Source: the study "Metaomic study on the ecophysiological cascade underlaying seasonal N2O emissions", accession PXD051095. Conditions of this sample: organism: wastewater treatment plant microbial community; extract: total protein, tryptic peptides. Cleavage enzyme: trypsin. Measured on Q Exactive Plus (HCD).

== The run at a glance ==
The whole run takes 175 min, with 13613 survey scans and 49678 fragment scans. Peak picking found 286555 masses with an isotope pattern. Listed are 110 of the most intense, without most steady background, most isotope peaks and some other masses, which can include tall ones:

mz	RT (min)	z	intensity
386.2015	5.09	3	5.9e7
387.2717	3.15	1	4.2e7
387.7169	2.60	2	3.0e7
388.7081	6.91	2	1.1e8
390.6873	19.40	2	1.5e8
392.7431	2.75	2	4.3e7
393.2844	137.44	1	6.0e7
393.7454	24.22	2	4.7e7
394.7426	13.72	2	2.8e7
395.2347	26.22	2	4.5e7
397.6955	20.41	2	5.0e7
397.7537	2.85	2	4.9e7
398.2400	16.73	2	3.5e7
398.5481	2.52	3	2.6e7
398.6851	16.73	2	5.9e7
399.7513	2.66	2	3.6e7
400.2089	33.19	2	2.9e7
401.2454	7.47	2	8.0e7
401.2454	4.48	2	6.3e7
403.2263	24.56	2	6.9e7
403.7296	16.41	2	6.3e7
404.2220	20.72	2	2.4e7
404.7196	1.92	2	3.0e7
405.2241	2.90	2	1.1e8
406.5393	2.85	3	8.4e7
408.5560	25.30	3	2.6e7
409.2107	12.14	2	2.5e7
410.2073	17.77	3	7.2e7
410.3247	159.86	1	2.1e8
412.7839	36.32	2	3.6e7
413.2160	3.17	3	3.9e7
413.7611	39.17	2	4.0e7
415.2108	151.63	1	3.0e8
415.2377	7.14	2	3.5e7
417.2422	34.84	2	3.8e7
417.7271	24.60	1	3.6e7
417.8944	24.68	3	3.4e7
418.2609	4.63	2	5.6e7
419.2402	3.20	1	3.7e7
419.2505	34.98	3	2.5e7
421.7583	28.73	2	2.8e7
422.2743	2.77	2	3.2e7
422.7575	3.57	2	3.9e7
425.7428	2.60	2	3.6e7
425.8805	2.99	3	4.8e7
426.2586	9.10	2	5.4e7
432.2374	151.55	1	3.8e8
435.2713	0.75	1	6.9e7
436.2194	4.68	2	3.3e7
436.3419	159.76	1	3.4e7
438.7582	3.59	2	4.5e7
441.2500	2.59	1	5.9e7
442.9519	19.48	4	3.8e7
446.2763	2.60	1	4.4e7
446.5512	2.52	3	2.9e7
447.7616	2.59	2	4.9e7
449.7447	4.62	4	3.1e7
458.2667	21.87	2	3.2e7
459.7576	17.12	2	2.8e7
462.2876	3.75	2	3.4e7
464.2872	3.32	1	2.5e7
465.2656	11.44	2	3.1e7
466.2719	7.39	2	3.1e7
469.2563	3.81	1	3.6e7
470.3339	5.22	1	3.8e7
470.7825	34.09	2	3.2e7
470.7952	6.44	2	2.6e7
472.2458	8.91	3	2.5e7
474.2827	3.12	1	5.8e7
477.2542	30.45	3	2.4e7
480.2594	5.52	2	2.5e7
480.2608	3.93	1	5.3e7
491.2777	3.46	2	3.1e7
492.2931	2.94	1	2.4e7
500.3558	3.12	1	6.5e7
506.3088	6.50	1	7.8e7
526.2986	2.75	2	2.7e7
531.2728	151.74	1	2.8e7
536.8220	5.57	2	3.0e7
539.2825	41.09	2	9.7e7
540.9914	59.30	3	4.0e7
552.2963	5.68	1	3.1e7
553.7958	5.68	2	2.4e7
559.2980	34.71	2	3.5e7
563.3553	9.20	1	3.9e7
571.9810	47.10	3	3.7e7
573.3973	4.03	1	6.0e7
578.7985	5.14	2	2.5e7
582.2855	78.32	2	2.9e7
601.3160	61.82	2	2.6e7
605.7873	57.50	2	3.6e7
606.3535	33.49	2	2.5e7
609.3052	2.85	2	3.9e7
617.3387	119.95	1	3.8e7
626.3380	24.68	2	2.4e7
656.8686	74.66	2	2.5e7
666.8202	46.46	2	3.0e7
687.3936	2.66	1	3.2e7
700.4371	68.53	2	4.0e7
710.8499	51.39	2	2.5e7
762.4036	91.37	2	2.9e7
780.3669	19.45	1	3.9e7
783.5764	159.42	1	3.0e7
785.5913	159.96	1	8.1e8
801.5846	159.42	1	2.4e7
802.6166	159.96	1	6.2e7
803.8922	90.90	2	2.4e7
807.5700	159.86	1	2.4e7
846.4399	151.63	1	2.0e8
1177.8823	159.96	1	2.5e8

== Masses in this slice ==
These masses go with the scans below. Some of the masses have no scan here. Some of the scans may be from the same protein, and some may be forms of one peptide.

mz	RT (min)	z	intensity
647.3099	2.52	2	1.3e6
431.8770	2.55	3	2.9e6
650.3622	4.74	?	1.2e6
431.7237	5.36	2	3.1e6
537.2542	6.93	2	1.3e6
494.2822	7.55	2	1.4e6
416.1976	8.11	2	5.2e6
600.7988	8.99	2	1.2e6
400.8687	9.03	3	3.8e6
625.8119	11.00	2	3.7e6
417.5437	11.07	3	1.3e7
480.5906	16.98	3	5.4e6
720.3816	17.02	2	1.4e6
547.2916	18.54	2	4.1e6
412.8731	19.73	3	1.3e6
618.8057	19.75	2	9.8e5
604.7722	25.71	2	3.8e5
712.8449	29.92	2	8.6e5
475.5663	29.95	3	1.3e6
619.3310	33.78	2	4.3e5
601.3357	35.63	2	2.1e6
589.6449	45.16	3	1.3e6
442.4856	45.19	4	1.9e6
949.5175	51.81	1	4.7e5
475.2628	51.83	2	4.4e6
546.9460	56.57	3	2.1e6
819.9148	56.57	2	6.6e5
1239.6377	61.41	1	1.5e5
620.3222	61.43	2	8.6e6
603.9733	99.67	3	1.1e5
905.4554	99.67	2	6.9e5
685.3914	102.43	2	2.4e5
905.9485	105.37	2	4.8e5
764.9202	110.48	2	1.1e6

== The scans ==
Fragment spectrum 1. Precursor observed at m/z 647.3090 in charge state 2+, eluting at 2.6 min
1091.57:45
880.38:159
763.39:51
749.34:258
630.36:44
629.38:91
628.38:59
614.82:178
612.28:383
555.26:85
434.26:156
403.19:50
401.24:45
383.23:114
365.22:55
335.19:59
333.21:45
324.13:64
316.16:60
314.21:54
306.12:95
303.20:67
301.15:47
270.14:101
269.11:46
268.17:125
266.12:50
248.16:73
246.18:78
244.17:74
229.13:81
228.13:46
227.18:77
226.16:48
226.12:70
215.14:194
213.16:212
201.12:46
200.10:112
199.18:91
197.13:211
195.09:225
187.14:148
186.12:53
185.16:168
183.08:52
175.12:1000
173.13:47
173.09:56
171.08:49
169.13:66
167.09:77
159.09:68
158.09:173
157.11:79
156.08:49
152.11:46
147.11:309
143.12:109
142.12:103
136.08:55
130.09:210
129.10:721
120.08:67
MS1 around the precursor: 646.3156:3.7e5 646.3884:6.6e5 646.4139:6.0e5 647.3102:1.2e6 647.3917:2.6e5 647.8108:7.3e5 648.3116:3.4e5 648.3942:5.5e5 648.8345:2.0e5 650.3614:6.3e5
Fragment annotation:
175.12: y1
555.26: y5
612.28: y6
749.34: y7
880.38: y8
215.14: b2
157.11: y1-H2O
158.09: y1-NH3
197.13: b2-H2O
268.17: b3-H2O
187.14: a2
301.15: int TAQ
306.12: int GHE-H2O
324.13: int GHE
Putative peptide: LTAQMHGGGHER
Conf.: 0.99

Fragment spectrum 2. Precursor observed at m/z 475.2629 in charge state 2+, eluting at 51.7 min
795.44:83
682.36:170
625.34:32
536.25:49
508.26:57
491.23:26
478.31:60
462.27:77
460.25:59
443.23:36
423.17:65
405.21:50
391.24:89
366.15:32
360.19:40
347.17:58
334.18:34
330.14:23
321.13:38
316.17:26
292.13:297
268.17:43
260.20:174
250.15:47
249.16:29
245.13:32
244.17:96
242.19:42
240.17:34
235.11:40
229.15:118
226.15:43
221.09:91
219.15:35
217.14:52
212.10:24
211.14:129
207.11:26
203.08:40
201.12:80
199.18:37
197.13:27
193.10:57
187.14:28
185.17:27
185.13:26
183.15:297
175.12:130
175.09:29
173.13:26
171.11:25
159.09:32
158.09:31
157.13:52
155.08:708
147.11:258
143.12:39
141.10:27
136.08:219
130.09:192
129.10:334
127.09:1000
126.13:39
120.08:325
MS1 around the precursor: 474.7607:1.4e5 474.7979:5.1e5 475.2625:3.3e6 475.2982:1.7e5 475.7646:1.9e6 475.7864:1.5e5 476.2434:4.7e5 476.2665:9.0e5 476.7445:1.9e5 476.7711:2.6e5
Fragment annotation:
147.11: y1
260.20: y2
391.24: y3
462.27: y4
625.34: y5
682.36: y6
795.44: y7
155.08: b2
268.17: b3
129.10: y1-H2O
130.09: y1-NH3
242.19: y2-H2O
250.15: b3-H2O
127.09: a2
240.17: a3
143.12: int LG-CO
171.11: int LG
175.09: int AM-CO
183.15: int PL-CO
193.10: int GY-CO
203.08: int AM
207.11: int YA-CO
211.14: int PL
217.14: int ML-CO
221.09: int GY
235.11: int YA
245.13: int ML
292.13: int GYA
316.17: int AML
334.18: int LGY
366.15: int YAM
405.21: int LGYA
423.17: int GYAM
136.08: Y immonium
Putative peptide: GPLGYAMLK
Conf.: 0.99

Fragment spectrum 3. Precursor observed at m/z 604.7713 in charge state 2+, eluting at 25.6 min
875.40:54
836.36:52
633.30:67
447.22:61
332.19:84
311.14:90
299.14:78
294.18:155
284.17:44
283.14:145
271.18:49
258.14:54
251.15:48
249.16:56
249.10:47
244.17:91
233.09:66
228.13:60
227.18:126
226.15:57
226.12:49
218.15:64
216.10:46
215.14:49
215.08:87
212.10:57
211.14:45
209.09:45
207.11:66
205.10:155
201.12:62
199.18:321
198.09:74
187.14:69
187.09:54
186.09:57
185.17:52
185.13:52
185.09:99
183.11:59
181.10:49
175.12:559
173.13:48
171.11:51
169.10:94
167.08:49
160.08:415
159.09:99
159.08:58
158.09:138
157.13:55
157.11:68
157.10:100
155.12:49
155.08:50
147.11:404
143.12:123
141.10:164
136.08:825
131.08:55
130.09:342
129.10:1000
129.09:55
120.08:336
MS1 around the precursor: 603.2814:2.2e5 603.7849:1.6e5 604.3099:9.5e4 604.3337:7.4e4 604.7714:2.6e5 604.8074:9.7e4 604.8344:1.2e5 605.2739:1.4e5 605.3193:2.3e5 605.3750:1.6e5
Fragment annotation:
147.11: y1
218.15: y2
332.19: y3
447.22: y4
633.30: y5
875.40: y9
233.09: b2
129.10: y1-H2O
130.09: y1-NH3
201.12: y2-NH3
215.08: b2-H2O
205.10: a2
159.09: W immonium
Putative peptide: MTTGGGAWDNAK
Conf.: 0.99

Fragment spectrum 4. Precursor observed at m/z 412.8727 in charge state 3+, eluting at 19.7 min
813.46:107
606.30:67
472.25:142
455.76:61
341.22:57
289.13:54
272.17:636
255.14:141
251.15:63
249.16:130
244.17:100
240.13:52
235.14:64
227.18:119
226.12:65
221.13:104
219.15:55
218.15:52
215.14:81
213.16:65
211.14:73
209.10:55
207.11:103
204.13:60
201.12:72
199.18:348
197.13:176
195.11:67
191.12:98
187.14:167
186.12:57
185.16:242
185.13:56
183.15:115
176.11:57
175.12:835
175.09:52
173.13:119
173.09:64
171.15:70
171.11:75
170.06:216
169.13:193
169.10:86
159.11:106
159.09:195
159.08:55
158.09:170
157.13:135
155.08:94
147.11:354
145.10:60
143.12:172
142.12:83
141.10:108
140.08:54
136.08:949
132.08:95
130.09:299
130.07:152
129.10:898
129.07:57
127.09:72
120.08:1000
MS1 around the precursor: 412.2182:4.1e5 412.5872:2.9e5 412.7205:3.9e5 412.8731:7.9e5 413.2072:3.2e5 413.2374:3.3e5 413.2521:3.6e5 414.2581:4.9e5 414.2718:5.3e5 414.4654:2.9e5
Fragment annotation:
175.12: y1
272.17: y2
472.25: y4
158.09: y1-NH3
255.14: y2-NH3
211.14: b2-NH3
136.08: Y immonium
Putative peptide: KVYDQMAEPR
Conf.: 0.90

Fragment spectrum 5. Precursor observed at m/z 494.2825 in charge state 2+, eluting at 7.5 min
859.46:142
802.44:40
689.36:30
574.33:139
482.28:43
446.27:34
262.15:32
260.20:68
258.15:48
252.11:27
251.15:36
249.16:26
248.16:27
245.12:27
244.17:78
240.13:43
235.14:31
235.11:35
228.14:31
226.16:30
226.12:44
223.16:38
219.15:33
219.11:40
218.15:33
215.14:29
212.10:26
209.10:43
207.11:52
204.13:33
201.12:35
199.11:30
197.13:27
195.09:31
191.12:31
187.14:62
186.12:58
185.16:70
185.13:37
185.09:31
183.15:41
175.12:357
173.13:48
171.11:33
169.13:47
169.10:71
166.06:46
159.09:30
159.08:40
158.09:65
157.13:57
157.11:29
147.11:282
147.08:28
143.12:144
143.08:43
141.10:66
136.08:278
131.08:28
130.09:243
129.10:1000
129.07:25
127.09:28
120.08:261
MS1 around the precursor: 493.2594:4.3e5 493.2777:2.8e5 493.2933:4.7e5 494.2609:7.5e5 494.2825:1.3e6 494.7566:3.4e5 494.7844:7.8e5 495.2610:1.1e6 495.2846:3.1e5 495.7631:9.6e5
Fragment annotation:
175.12: y1
262.15: y2
446.27: y4
574.33: y5
689.36: y6
802.44: y7
859.46: y8
186.12: b2
157.11: y1-H2O
158.09: y1-NH3
245.12: y2-NH3
169.10: b2-NH3
199.11: b4-NH3²⁺
Putative peptide: KGLDQAISR
Conf.: 0.99

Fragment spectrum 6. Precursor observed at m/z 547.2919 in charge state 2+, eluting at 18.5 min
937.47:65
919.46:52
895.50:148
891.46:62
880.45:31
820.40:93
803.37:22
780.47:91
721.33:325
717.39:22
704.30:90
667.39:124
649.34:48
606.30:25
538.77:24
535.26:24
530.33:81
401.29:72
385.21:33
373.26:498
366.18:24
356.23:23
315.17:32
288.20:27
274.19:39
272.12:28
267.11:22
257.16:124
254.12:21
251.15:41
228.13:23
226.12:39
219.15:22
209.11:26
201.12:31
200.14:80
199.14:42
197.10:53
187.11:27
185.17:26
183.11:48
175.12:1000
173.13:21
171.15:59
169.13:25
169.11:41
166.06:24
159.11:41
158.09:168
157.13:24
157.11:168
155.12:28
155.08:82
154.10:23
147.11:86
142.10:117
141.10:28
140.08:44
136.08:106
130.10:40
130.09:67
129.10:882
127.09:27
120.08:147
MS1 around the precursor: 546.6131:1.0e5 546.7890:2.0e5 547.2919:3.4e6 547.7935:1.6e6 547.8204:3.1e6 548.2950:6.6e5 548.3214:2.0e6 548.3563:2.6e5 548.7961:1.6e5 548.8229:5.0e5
Fragment annotation:
175.12: y1
274.19: y2
373.26: y3
717.39: y7
880.45: y8
937.47: y9
535.26: b5
606.30: b6
721.33: b7
820.40: b8
919.46: b9
157.11: y1-H2O
158.09: y1-NH3
257.16: y2-NH3
356.23: y3-NH3
197.10: b2-NH3
704.30: b7-NH3
803.37: b8-NH3
538.77: parent-NH3²⁺
171.15: int VV-CO
199.14: int VV
385.21: int ADVV
136.08: Y immonium
Putative peptide: RGYSAADVVR
Conf.: 0.99

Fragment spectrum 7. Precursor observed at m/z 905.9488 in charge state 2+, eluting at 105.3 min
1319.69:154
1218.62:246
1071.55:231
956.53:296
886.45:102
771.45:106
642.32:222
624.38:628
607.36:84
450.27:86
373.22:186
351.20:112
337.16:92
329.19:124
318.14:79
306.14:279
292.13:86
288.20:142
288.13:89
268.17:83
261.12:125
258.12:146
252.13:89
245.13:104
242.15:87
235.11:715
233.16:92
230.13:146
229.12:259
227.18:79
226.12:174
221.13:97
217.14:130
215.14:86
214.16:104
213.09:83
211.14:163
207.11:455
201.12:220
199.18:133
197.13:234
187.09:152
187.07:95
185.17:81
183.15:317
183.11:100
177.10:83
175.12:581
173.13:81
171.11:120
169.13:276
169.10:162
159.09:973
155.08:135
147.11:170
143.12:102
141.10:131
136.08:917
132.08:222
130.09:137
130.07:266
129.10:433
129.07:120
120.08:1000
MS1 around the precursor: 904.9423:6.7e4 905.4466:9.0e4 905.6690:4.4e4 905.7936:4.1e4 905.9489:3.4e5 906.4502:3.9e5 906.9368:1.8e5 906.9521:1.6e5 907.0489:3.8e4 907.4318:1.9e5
Fragment annotation:
175.12: y1
624.38: y6
771.45: y7
956.53: y9
1071.55: y10
1218.62: y11
235.11: b2
306.14: b3
607.36: y6-NH3
288.13: b3-H2O
207.11: a2
155.08: int PG
169.13: int PV-CO
197.13: int PV
230.13: int AW-CO
245.13: int FP
252.13: int PGP
258.12: int AW
351.20: int PGPV
450.27: int PGPVV
120.08: F immonium
136.08: Y immonium
159.09: W immonium
Putative peptide: YAAWTFN[Deamidated]GQFPGPVVR
Conf.: 0.99

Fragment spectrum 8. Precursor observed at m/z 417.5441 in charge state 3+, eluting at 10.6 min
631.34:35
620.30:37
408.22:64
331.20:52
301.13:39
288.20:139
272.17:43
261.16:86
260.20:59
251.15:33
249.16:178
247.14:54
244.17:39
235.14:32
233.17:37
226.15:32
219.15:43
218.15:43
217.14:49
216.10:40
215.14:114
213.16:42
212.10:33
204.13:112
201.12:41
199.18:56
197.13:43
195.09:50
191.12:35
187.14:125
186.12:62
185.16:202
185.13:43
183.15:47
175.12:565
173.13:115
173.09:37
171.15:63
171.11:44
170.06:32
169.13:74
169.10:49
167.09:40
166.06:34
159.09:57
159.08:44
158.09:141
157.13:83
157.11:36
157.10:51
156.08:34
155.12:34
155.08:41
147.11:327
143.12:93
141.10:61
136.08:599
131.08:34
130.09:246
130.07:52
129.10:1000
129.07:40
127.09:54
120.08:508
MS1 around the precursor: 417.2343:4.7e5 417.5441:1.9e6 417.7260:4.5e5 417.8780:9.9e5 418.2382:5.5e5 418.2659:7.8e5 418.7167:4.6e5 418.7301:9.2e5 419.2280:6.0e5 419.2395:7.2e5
Fragment annotation:
147.11: y1
204.13: y2
261.16: y3
131.08: y3²⁺
408.22: y4
129.10: y1-H2O
130.09: y1-NH3
186.12: y2-H2O
120.08: F immonium
136.08: Y immonium
Putative peptide: KYIEDGHFGGK
Conf.: 0.90

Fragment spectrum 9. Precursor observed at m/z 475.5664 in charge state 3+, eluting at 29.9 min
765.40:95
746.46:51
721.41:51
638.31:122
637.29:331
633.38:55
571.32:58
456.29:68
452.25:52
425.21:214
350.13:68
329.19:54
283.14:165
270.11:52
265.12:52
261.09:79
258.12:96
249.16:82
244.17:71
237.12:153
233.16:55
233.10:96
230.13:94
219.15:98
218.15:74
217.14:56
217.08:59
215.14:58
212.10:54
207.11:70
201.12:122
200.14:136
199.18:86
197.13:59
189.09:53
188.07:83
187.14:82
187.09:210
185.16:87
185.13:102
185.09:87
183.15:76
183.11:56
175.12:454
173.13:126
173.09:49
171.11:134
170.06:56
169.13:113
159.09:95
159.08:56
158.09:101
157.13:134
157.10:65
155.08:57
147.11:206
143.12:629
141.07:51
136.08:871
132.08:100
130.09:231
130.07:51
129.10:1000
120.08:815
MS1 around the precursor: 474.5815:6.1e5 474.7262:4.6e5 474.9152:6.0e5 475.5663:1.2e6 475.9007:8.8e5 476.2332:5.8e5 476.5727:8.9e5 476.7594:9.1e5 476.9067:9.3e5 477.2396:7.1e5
Fragment annotation:
175.12: y1
425.21: y3
637.29: y5
765.40: y6
171.11: b2
158.09: y1-NH3
143.12: a2
136.08: Y immonium
Putative peptide: GIMEGTAKPDYSR
Conf.: 0.90

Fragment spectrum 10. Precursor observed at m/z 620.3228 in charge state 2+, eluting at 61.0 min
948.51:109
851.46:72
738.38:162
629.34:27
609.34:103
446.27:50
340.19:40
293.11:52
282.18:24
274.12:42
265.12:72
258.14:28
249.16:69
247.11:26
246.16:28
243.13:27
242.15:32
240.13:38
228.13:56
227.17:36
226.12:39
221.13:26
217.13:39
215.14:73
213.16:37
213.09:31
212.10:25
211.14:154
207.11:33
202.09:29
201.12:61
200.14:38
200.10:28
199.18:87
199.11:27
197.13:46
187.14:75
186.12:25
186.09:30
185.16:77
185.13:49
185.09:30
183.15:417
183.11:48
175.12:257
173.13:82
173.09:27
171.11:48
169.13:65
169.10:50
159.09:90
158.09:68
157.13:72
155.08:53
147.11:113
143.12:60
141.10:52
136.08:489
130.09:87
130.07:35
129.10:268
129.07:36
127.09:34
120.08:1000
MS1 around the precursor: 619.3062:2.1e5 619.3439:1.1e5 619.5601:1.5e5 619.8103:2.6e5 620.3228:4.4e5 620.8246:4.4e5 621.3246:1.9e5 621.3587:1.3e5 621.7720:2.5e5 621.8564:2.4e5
Fragment annotation:
175.12: y1
246.16: y2
446.27: y4
609.34: y5
738.38: y6
851.46: y7
948.51: y8
158.09: y1-NH3
274.12: b3-H2O
143.12: int VA-CO
171.11: int VA
173.13: int TV-CO
183.11: int TV-H2O
183.15: int PI-CO
201.12: int TV
211.14: int PI
215.14: int IE-CO
243.13: int IE
247.11: int YT-H2O
265.12: int YT
293.11: int EY
340.19: int PIE
120.08: F immonium
136.08: Y immonium
Putative peptide: GSFPIEYTVAR
Conf.: 0.99

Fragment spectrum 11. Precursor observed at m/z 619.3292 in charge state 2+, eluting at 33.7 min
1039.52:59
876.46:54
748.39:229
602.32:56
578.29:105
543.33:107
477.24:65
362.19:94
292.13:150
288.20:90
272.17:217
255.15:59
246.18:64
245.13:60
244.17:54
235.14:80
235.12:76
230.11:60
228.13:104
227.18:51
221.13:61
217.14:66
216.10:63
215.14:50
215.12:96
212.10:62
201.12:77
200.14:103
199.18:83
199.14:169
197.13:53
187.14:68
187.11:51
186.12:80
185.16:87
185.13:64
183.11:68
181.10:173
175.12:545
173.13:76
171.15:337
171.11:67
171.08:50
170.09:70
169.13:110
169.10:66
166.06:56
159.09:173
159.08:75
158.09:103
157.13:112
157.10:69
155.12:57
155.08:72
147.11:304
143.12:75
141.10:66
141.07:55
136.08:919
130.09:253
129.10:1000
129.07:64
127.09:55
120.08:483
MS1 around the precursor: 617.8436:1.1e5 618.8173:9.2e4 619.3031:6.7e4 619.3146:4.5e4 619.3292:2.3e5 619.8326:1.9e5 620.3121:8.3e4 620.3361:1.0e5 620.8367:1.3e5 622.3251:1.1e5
Fragment annotation:
175.12: y1
477.24: y5
578.29: y6
748.39: y8
876.46: y9
1039.52: y10
199.14: b2
158.09: y1-NH3
171.15: a2
136.08: Y immonium
Putative peptide: VVYQGLTGSTGR
Conf.: 0.99

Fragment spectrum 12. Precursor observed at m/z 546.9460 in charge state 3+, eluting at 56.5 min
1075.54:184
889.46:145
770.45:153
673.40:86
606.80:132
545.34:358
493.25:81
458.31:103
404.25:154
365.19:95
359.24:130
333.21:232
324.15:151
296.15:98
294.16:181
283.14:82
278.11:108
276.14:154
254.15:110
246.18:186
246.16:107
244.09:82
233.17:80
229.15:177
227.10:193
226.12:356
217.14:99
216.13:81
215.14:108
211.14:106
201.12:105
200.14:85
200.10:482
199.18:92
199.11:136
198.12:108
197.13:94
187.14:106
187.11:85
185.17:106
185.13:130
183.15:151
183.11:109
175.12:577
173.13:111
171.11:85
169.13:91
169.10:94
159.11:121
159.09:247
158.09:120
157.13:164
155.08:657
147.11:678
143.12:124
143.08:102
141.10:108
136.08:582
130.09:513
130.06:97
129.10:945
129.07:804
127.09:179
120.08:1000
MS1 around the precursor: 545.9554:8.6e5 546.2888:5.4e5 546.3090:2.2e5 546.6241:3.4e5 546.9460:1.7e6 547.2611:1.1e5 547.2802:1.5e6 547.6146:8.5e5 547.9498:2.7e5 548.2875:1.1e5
Fragment annotation:
147.11: y1
246.18: y2
333.21: y3
404.25: y4
889.46: y8
1075.54: y9
606.80: y10²⁺
129.07: b2
200.10: b3
129.10: y1-H2O
130.09: y1-NH3
229.15: y2-NH3
294.16: int GVH
365.19: int AGVH
159.09: W immonium
Putative peptide: AGAAGVHWEDQLASVK
Conf.: 0.99

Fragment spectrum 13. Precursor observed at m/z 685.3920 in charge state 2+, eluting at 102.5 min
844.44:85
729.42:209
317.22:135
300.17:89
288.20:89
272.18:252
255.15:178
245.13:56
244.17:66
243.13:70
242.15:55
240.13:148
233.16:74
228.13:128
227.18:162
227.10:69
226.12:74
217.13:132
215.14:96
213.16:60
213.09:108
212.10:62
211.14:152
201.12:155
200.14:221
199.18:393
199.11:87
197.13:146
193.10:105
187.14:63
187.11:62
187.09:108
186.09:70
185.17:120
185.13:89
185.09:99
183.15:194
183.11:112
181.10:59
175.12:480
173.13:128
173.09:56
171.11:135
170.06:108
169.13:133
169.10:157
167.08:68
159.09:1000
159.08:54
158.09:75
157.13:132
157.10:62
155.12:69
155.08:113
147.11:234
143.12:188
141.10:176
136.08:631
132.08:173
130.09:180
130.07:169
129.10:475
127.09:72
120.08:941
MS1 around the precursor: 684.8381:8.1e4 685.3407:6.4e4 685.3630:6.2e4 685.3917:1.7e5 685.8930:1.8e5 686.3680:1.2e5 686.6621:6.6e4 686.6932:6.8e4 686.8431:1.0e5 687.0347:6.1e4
Fragment annotation:
147.11: y1
317.22: y3
729.42: y7
844.44: y8
227.18: b2
129.10: y1-H2O
130.09: y1-NH3
199.18: a2
159.09: W immonium
Putative peptide: LLWIDPTVDGLK
Conf.: 0.90

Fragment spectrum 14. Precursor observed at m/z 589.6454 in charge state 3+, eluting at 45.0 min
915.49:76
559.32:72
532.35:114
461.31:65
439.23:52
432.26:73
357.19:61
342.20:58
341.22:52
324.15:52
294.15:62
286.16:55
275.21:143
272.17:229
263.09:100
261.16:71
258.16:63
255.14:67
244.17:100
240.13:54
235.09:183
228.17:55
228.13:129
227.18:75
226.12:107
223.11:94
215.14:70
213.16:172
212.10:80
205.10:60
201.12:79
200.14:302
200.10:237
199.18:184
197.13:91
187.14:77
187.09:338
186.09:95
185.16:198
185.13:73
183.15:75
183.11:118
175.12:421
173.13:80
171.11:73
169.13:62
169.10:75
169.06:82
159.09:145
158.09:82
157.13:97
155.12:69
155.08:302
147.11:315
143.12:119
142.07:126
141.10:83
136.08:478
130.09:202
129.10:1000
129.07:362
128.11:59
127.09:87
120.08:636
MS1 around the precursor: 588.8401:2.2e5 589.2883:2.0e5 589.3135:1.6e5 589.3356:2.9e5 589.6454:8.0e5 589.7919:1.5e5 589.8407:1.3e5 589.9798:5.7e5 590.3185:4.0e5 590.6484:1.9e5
Compared with scan 12, the neutral mass is about 128.10 Da heavier. Recurring here: that scan's b2, b3 and y1. Moved by the same mass: that scan's y3 to 461.31 (y4 here), y4 to 532.35 (y5 here).
Fragment annotation:
147.11: y1
275.21: y2
461.31: y4
532.35: y5
129.07: b2
200.10: b3
129.10: y1-H2O
130.09: y1-NH3
258.16: y5-NH3²⁺
159.09: W immonium
Putative peptide: AGAAGVHWEDQLASVKK
Conf.: 0.90

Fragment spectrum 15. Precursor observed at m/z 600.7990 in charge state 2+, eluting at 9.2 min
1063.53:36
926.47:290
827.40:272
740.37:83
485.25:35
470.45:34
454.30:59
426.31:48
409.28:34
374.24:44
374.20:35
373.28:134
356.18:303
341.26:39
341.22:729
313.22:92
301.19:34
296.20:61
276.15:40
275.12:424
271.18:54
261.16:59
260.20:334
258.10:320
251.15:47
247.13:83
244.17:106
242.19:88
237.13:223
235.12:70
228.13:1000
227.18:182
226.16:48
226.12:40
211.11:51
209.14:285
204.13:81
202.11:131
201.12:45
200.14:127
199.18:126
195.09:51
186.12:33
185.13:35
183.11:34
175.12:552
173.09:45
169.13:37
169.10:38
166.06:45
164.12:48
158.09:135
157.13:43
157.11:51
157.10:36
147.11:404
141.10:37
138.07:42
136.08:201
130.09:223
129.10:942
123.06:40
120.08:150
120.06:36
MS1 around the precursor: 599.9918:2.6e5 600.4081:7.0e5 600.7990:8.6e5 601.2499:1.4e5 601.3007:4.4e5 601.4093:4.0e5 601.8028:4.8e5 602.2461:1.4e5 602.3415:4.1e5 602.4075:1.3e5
Fragment annotation:
175.12: y1
485.25: y3
740.37: y6
827.40: y7
926.47: y8
1063.53: y9
275.12: b2
374.20: b3
157.11: y1-H2O
158.09: y1-NH3
356.18: b3-H2O
247.13: a2
120.08: F immonium
136.08: Y immonium
Putative peptide: HHVSPTGFYR
Conf.: 0.95

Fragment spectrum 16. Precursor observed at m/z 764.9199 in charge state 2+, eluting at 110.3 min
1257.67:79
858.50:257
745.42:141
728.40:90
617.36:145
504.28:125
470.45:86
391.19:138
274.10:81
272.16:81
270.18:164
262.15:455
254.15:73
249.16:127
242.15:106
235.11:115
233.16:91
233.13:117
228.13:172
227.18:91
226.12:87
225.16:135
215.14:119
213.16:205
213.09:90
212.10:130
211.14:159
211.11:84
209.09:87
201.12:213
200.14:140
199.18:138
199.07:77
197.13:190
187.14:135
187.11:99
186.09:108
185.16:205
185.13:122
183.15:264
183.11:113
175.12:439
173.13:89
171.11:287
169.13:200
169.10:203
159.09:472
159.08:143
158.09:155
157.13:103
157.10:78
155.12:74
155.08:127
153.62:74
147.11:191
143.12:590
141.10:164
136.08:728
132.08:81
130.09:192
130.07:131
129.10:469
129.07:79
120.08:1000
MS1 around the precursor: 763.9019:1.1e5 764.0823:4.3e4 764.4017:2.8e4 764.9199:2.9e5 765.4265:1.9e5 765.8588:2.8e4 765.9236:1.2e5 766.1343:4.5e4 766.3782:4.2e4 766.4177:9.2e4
Fragment annotation:
175.12: y1
262.15: y2
391.19: y3
504.28: y4
617.36: y5
745.42: y6
858.50: y7
1257.67: y11
171.11: b2
272.16: b3
158.09: y1-NH3
728.40: y6-NH3
254.15: b3-H2O
143.12: a2
274.10: int TGD
Putative peptide: GITGDNLLQLLESR
Conf.: 0.99

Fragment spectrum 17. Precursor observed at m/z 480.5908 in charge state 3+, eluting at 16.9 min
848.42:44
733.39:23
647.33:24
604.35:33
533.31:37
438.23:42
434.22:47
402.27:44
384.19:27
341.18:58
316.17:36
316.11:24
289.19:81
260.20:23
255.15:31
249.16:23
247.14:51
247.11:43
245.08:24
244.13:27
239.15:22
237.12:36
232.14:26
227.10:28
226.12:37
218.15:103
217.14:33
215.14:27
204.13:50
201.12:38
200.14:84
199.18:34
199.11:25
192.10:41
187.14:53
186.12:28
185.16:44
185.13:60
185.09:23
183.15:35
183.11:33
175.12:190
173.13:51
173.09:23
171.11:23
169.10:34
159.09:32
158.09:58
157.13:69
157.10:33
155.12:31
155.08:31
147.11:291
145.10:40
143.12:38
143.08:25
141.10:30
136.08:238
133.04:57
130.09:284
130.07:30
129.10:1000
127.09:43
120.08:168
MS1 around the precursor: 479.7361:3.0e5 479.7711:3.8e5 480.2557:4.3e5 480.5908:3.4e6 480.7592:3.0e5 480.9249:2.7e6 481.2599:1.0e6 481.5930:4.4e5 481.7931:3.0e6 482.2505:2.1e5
Fragment annotation:
147.11: y1
218.15: y2
289.19: y3
145.10: y3²⁺
402.27: y4
533.31: y5
604.35: y6
733.39: y7
848.42: y8
647.33: b12²⁺
129.10: y1-H2O
130.09: y1-NH3
200.14: y2-H2O
201.12: y2-NH3
316.11: int DEA
316.17: int AML
136.08: Y immonium
Putative peptide: KYTAKDEAMLAAK
Conf.: 0.99

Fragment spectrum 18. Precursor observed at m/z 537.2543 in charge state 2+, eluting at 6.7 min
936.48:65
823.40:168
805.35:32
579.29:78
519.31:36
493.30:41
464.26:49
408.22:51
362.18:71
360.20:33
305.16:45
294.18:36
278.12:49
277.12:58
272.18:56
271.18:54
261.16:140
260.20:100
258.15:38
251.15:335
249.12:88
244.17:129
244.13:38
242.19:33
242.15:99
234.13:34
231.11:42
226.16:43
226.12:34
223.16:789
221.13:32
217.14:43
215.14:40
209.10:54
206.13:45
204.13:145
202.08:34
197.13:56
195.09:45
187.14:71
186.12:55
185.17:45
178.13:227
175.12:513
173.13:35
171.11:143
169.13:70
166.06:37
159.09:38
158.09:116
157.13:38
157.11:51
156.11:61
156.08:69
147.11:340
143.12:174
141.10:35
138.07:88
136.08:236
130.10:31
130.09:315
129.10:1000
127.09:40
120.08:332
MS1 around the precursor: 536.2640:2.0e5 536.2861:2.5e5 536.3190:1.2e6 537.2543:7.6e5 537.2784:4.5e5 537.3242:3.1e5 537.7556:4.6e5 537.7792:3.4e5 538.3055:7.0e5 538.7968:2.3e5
Fragment annotation:
147.11: y1
204.13: y2
261.16: y3
408.22: y4
579.29: y6
251.15: b2
129.10: y1-H2O
130.09: y1-NH3
186.12: y2-H2O
244.13: y3-NH3
805.35: y8-H2O
362.18: b3-H2O
223.16: a2
120.08: F immonium
Putative peptide: HIEDGNFGGK
Conf.: 0.99

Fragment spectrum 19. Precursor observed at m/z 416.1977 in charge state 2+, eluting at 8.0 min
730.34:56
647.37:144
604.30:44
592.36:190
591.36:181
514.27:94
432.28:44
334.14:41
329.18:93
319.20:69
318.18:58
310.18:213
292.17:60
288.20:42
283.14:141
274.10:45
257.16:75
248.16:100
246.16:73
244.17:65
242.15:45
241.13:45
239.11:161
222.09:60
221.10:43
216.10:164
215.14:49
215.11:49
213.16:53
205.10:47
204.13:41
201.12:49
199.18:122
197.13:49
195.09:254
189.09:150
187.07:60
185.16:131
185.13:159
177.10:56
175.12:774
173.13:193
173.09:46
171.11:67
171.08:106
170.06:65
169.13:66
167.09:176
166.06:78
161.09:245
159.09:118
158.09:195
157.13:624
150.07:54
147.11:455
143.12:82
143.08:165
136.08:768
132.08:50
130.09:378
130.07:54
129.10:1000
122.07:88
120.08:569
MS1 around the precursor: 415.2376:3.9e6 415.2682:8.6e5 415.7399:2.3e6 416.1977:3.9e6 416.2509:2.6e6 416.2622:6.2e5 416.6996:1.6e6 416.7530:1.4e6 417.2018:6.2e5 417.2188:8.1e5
Fragment annotation:
147.11: y1
310.18: y2
514.27: y4
730.34: y6
189.09: b2
129.10: y1-H2O
130.09: y1-NH3
292.17: y2-H2O
171.08: b2-H2O
161.09: a2
274.10: int SEG
334.14: int EGF
120.08: F immonium
136.08: Y immonium
Putative peptide: TSEGFYK
Conf.: 0.80
Not ruled out: something unlisted (0.20)

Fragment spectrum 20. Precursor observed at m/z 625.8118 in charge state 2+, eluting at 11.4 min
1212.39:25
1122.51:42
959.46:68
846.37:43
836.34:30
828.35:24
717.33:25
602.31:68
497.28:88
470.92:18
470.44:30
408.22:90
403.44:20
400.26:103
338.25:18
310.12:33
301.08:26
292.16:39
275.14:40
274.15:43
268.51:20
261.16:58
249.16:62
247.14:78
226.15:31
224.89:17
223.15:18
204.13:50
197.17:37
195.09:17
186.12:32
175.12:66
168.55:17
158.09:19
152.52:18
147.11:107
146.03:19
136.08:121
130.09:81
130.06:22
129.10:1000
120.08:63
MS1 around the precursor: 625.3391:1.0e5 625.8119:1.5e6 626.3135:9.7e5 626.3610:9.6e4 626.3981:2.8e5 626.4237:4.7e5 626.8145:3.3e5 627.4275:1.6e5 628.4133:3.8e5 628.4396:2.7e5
Same neutral mass as scan 8, in a different charge state. The peaks in common include scan 8's y1, y2, y3 and y4.
Fragment annotation:
147.11: y1
204.13: y2
261.16: y3
408.22: y4
602.31: y6
717.33: y7
846.37: y8
959.46: y9
1122.51: y10
292.16: b2
129.10: y1-H2O
130.09: y1-NH3
186.12: y2-H2O
274.15: b2-H2O
275.14: b2-NH3
310.12: int DGH
120.08: F immonium
136.08: Y immonium
Putative peptide: KYIEDGHFGGK
Conf.: 0.99

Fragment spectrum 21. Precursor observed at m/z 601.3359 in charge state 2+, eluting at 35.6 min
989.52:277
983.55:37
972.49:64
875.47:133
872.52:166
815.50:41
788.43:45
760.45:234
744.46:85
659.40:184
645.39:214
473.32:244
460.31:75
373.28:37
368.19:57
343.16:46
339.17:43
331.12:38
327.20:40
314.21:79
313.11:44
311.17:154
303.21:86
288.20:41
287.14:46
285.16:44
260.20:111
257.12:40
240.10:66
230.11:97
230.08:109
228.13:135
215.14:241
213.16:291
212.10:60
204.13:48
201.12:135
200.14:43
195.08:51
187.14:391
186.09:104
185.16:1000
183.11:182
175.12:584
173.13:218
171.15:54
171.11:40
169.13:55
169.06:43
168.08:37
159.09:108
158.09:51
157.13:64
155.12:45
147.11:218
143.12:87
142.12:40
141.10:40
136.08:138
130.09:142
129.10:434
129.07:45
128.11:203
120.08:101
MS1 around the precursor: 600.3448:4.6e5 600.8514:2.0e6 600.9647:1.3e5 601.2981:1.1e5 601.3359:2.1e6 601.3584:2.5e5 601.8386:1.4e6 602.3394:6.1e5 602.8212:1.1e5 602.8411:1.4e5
Fragment annotation:
175.12: y1
303.21: y2
473.32: y4
659.40: y5
760.45: y6
875.47: y7
989.52: y8
213.16: b2
327.20: b3
158.09: y1-NH3
972.49: y8-NH3
185.16: a2
313.11: int NDT-H2O
331.12: int NDT
343.16: int LND
159.09: W immonium
Putative peptide: VLNDTWGIKR
Conf.: 0.99

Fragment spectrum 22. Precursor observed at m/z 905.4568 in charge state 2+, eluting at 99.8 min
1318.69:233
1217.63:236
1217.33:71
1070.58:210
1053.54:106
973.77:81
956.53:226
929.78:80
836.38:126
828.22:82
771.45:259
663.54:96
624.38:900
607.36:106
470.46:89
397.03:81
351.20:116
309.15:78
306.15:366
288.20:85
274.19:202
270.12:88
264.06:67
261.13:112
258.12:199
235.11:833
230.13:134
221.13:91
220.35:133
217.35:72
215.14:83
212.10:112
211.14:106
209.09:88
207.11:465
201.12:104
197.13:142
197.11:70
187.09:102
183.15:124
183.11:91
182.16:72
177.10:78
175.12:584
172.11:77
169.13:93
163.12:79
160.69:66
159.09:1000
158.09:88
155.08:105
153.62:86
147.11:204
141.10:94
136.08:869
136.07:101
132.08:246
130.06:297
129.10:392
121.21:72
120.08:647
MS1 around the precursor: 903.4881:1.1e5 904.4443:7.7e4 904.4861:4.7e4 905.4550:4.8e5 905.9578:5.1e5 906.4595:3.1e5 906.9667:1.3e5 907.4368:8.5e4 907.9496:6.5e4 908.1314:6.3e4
Against scan 7, the neutral mass is about 0.98 Da lighter. Recurring here: scan 7's b2, b3, y1, y6, y7 and y9. Shifted by that mass: that scan's y10 to 1070.58.
Fragment annotation:
175.12: y1
274.19: y2
624.38: y6
771.45: y7
956.53: y9
1070.58: y10
1318.69: y12
235.11: b2
306.15: b3
158.09: y1-NH3
607.36: y6-NH3
1053.54: y10-NH3
836.38: b7-H2O
207.11: a2
155.08: int PG
169.13: int PV-CO
197.13: int PV
230.13: int AW-CO
258.12: int AW
351.20: int PGPV
120.08: F immonium
136.08: Y immonium
159.09: W immonium
Putative peptide: YAAWTFNGQFPGPVVR
Conf.: 0.99

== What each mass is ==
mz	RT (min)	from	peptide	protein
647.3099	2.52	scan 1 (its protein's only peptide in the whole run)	LTAQMHGGGHER	cysteine desulfurase (A0A6A7RSW0) (rests on one peptide)
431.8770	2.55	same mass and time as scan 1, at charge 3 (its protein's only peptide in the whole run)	LTAQMHGGGHER	cysteine desulfurase (A0A6A7RSW0) (rests on one peptide)
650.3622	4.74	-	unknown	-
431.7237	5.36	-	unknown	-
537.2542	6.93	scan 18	HIEDGNFGGK	a variant or close relative of hppA
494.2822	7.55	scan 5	KGLDQAISR	aceA
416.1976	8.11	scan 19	TSEGFYK (uncertain)	aceA, if the peptide is right
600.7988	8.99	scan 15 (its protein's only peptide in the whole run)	HHVSPTGFYR	rpmF (rests on one peptide)
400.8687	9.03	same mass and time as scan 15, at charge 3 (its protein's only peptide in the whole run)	HHVSPTGFYR	rpmF (rests on one peptide)
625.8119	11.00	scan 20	KYIEDGHFGGK	hppA
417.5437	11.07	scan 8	KYIEDGHFGGK	hppA
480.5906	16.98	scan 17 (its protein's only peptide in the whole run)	KYTAKDEAMLAAK	Cytochrome c551 (A0A080LT27) (rests on one peptide)
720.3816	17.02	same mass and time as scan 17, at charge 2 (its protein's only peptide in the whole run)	KYTAKDEAMLAAK	Cytochrome c551 (A0A080LT27) (rests on one peptide)
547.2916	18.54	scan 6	RGYSAADVVR	aceA
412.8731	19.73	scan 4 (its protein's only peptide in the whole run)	KVYDQMAEPR	nuoB (rests on one peptide)
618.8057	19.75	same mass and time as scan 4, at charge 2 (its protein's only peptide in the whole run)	KVYDQMAEPR	nuoB (rests on one peptide)
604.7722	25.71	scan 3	MTTGGGAWDNAK	hppA
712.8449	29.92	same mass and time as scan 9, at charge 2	GIMEGTAKPDYSR	a variant or close relative of hppA
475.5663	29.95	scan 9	GIMEGTAKPDYSR	a variant or close relative of hppA
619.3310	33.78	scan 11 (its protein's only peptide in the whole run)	VVYQGLTGSTGR	sucD (rests on one peptide)
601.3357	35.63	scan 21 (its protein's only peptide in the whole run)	VLNDTWGIKR	Glyceraldehyde-3-phosphate dehydrogenase (A0A0F7KG00) (rests on one peptide)
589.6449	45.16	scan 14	AGAAGVHWEDQLASVKK	aceA
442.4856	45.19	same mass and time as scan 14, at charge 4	AGAAGVHWEDQLASVKK	aceA
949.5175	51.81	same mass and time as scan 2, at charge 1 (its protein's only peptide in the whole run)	GPLGYAMLK	rplM (rests on one peptide)
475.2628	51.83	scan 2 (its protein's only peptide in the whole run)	GPLGYAMLK	rplM (rests on one peptide)
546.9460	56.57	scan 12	AGAAGVHWEDQLASVK	aceA
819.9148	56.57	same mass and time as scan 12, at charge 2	AGAAGVHWEDQLASVK	aceA
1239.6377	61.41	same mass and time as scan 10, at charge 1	GSFPIEYTVAR	aceA
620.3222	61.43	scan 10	GSFPIEYTVAR	aceA
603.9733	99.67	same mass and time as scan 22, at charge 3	YAAWTFNGQFPGPVVR	Copper-containing nitrite reductase (D8PG56)
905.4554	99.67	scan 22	YAAWTFNGQFPGPVVR	Copper-containing nitrite reductase (D8PG56)
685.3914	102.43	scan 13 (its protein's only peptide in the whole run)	LLWIDPTVDGLK	serine-type D-Ala-D-Ala carboxypeptidase (A0A6A7RV05) (rests on one peptide)
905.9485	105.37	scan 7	YAAWTFN[Deamidated]GQFPGPVVR	Copper-containing nitrite reductase (D8PG56)
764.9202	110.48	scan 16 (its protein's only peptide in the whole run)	GITGDNLLQLLESR	rpsD (rests on one peptide)

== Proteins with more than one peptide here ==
- Scans 3, 8, 9, 18 and 20: 4 peptides of K(+)-insensitive pyrophosphate-energized proton pump (hppA, A0A5S4EMP8, Candidatus Accumulibacter) or of its close relatives.
- Scans 5, 6, 10, 12 and 14: 5 peptides of Isocitrate lyase (aceA, A0A080M2M9, Candidatus Accumulibacter). These scans cover residues 26-35, 38-48, 176-192 and 265-273 of its 432 residues. Scan 19 may belong here too.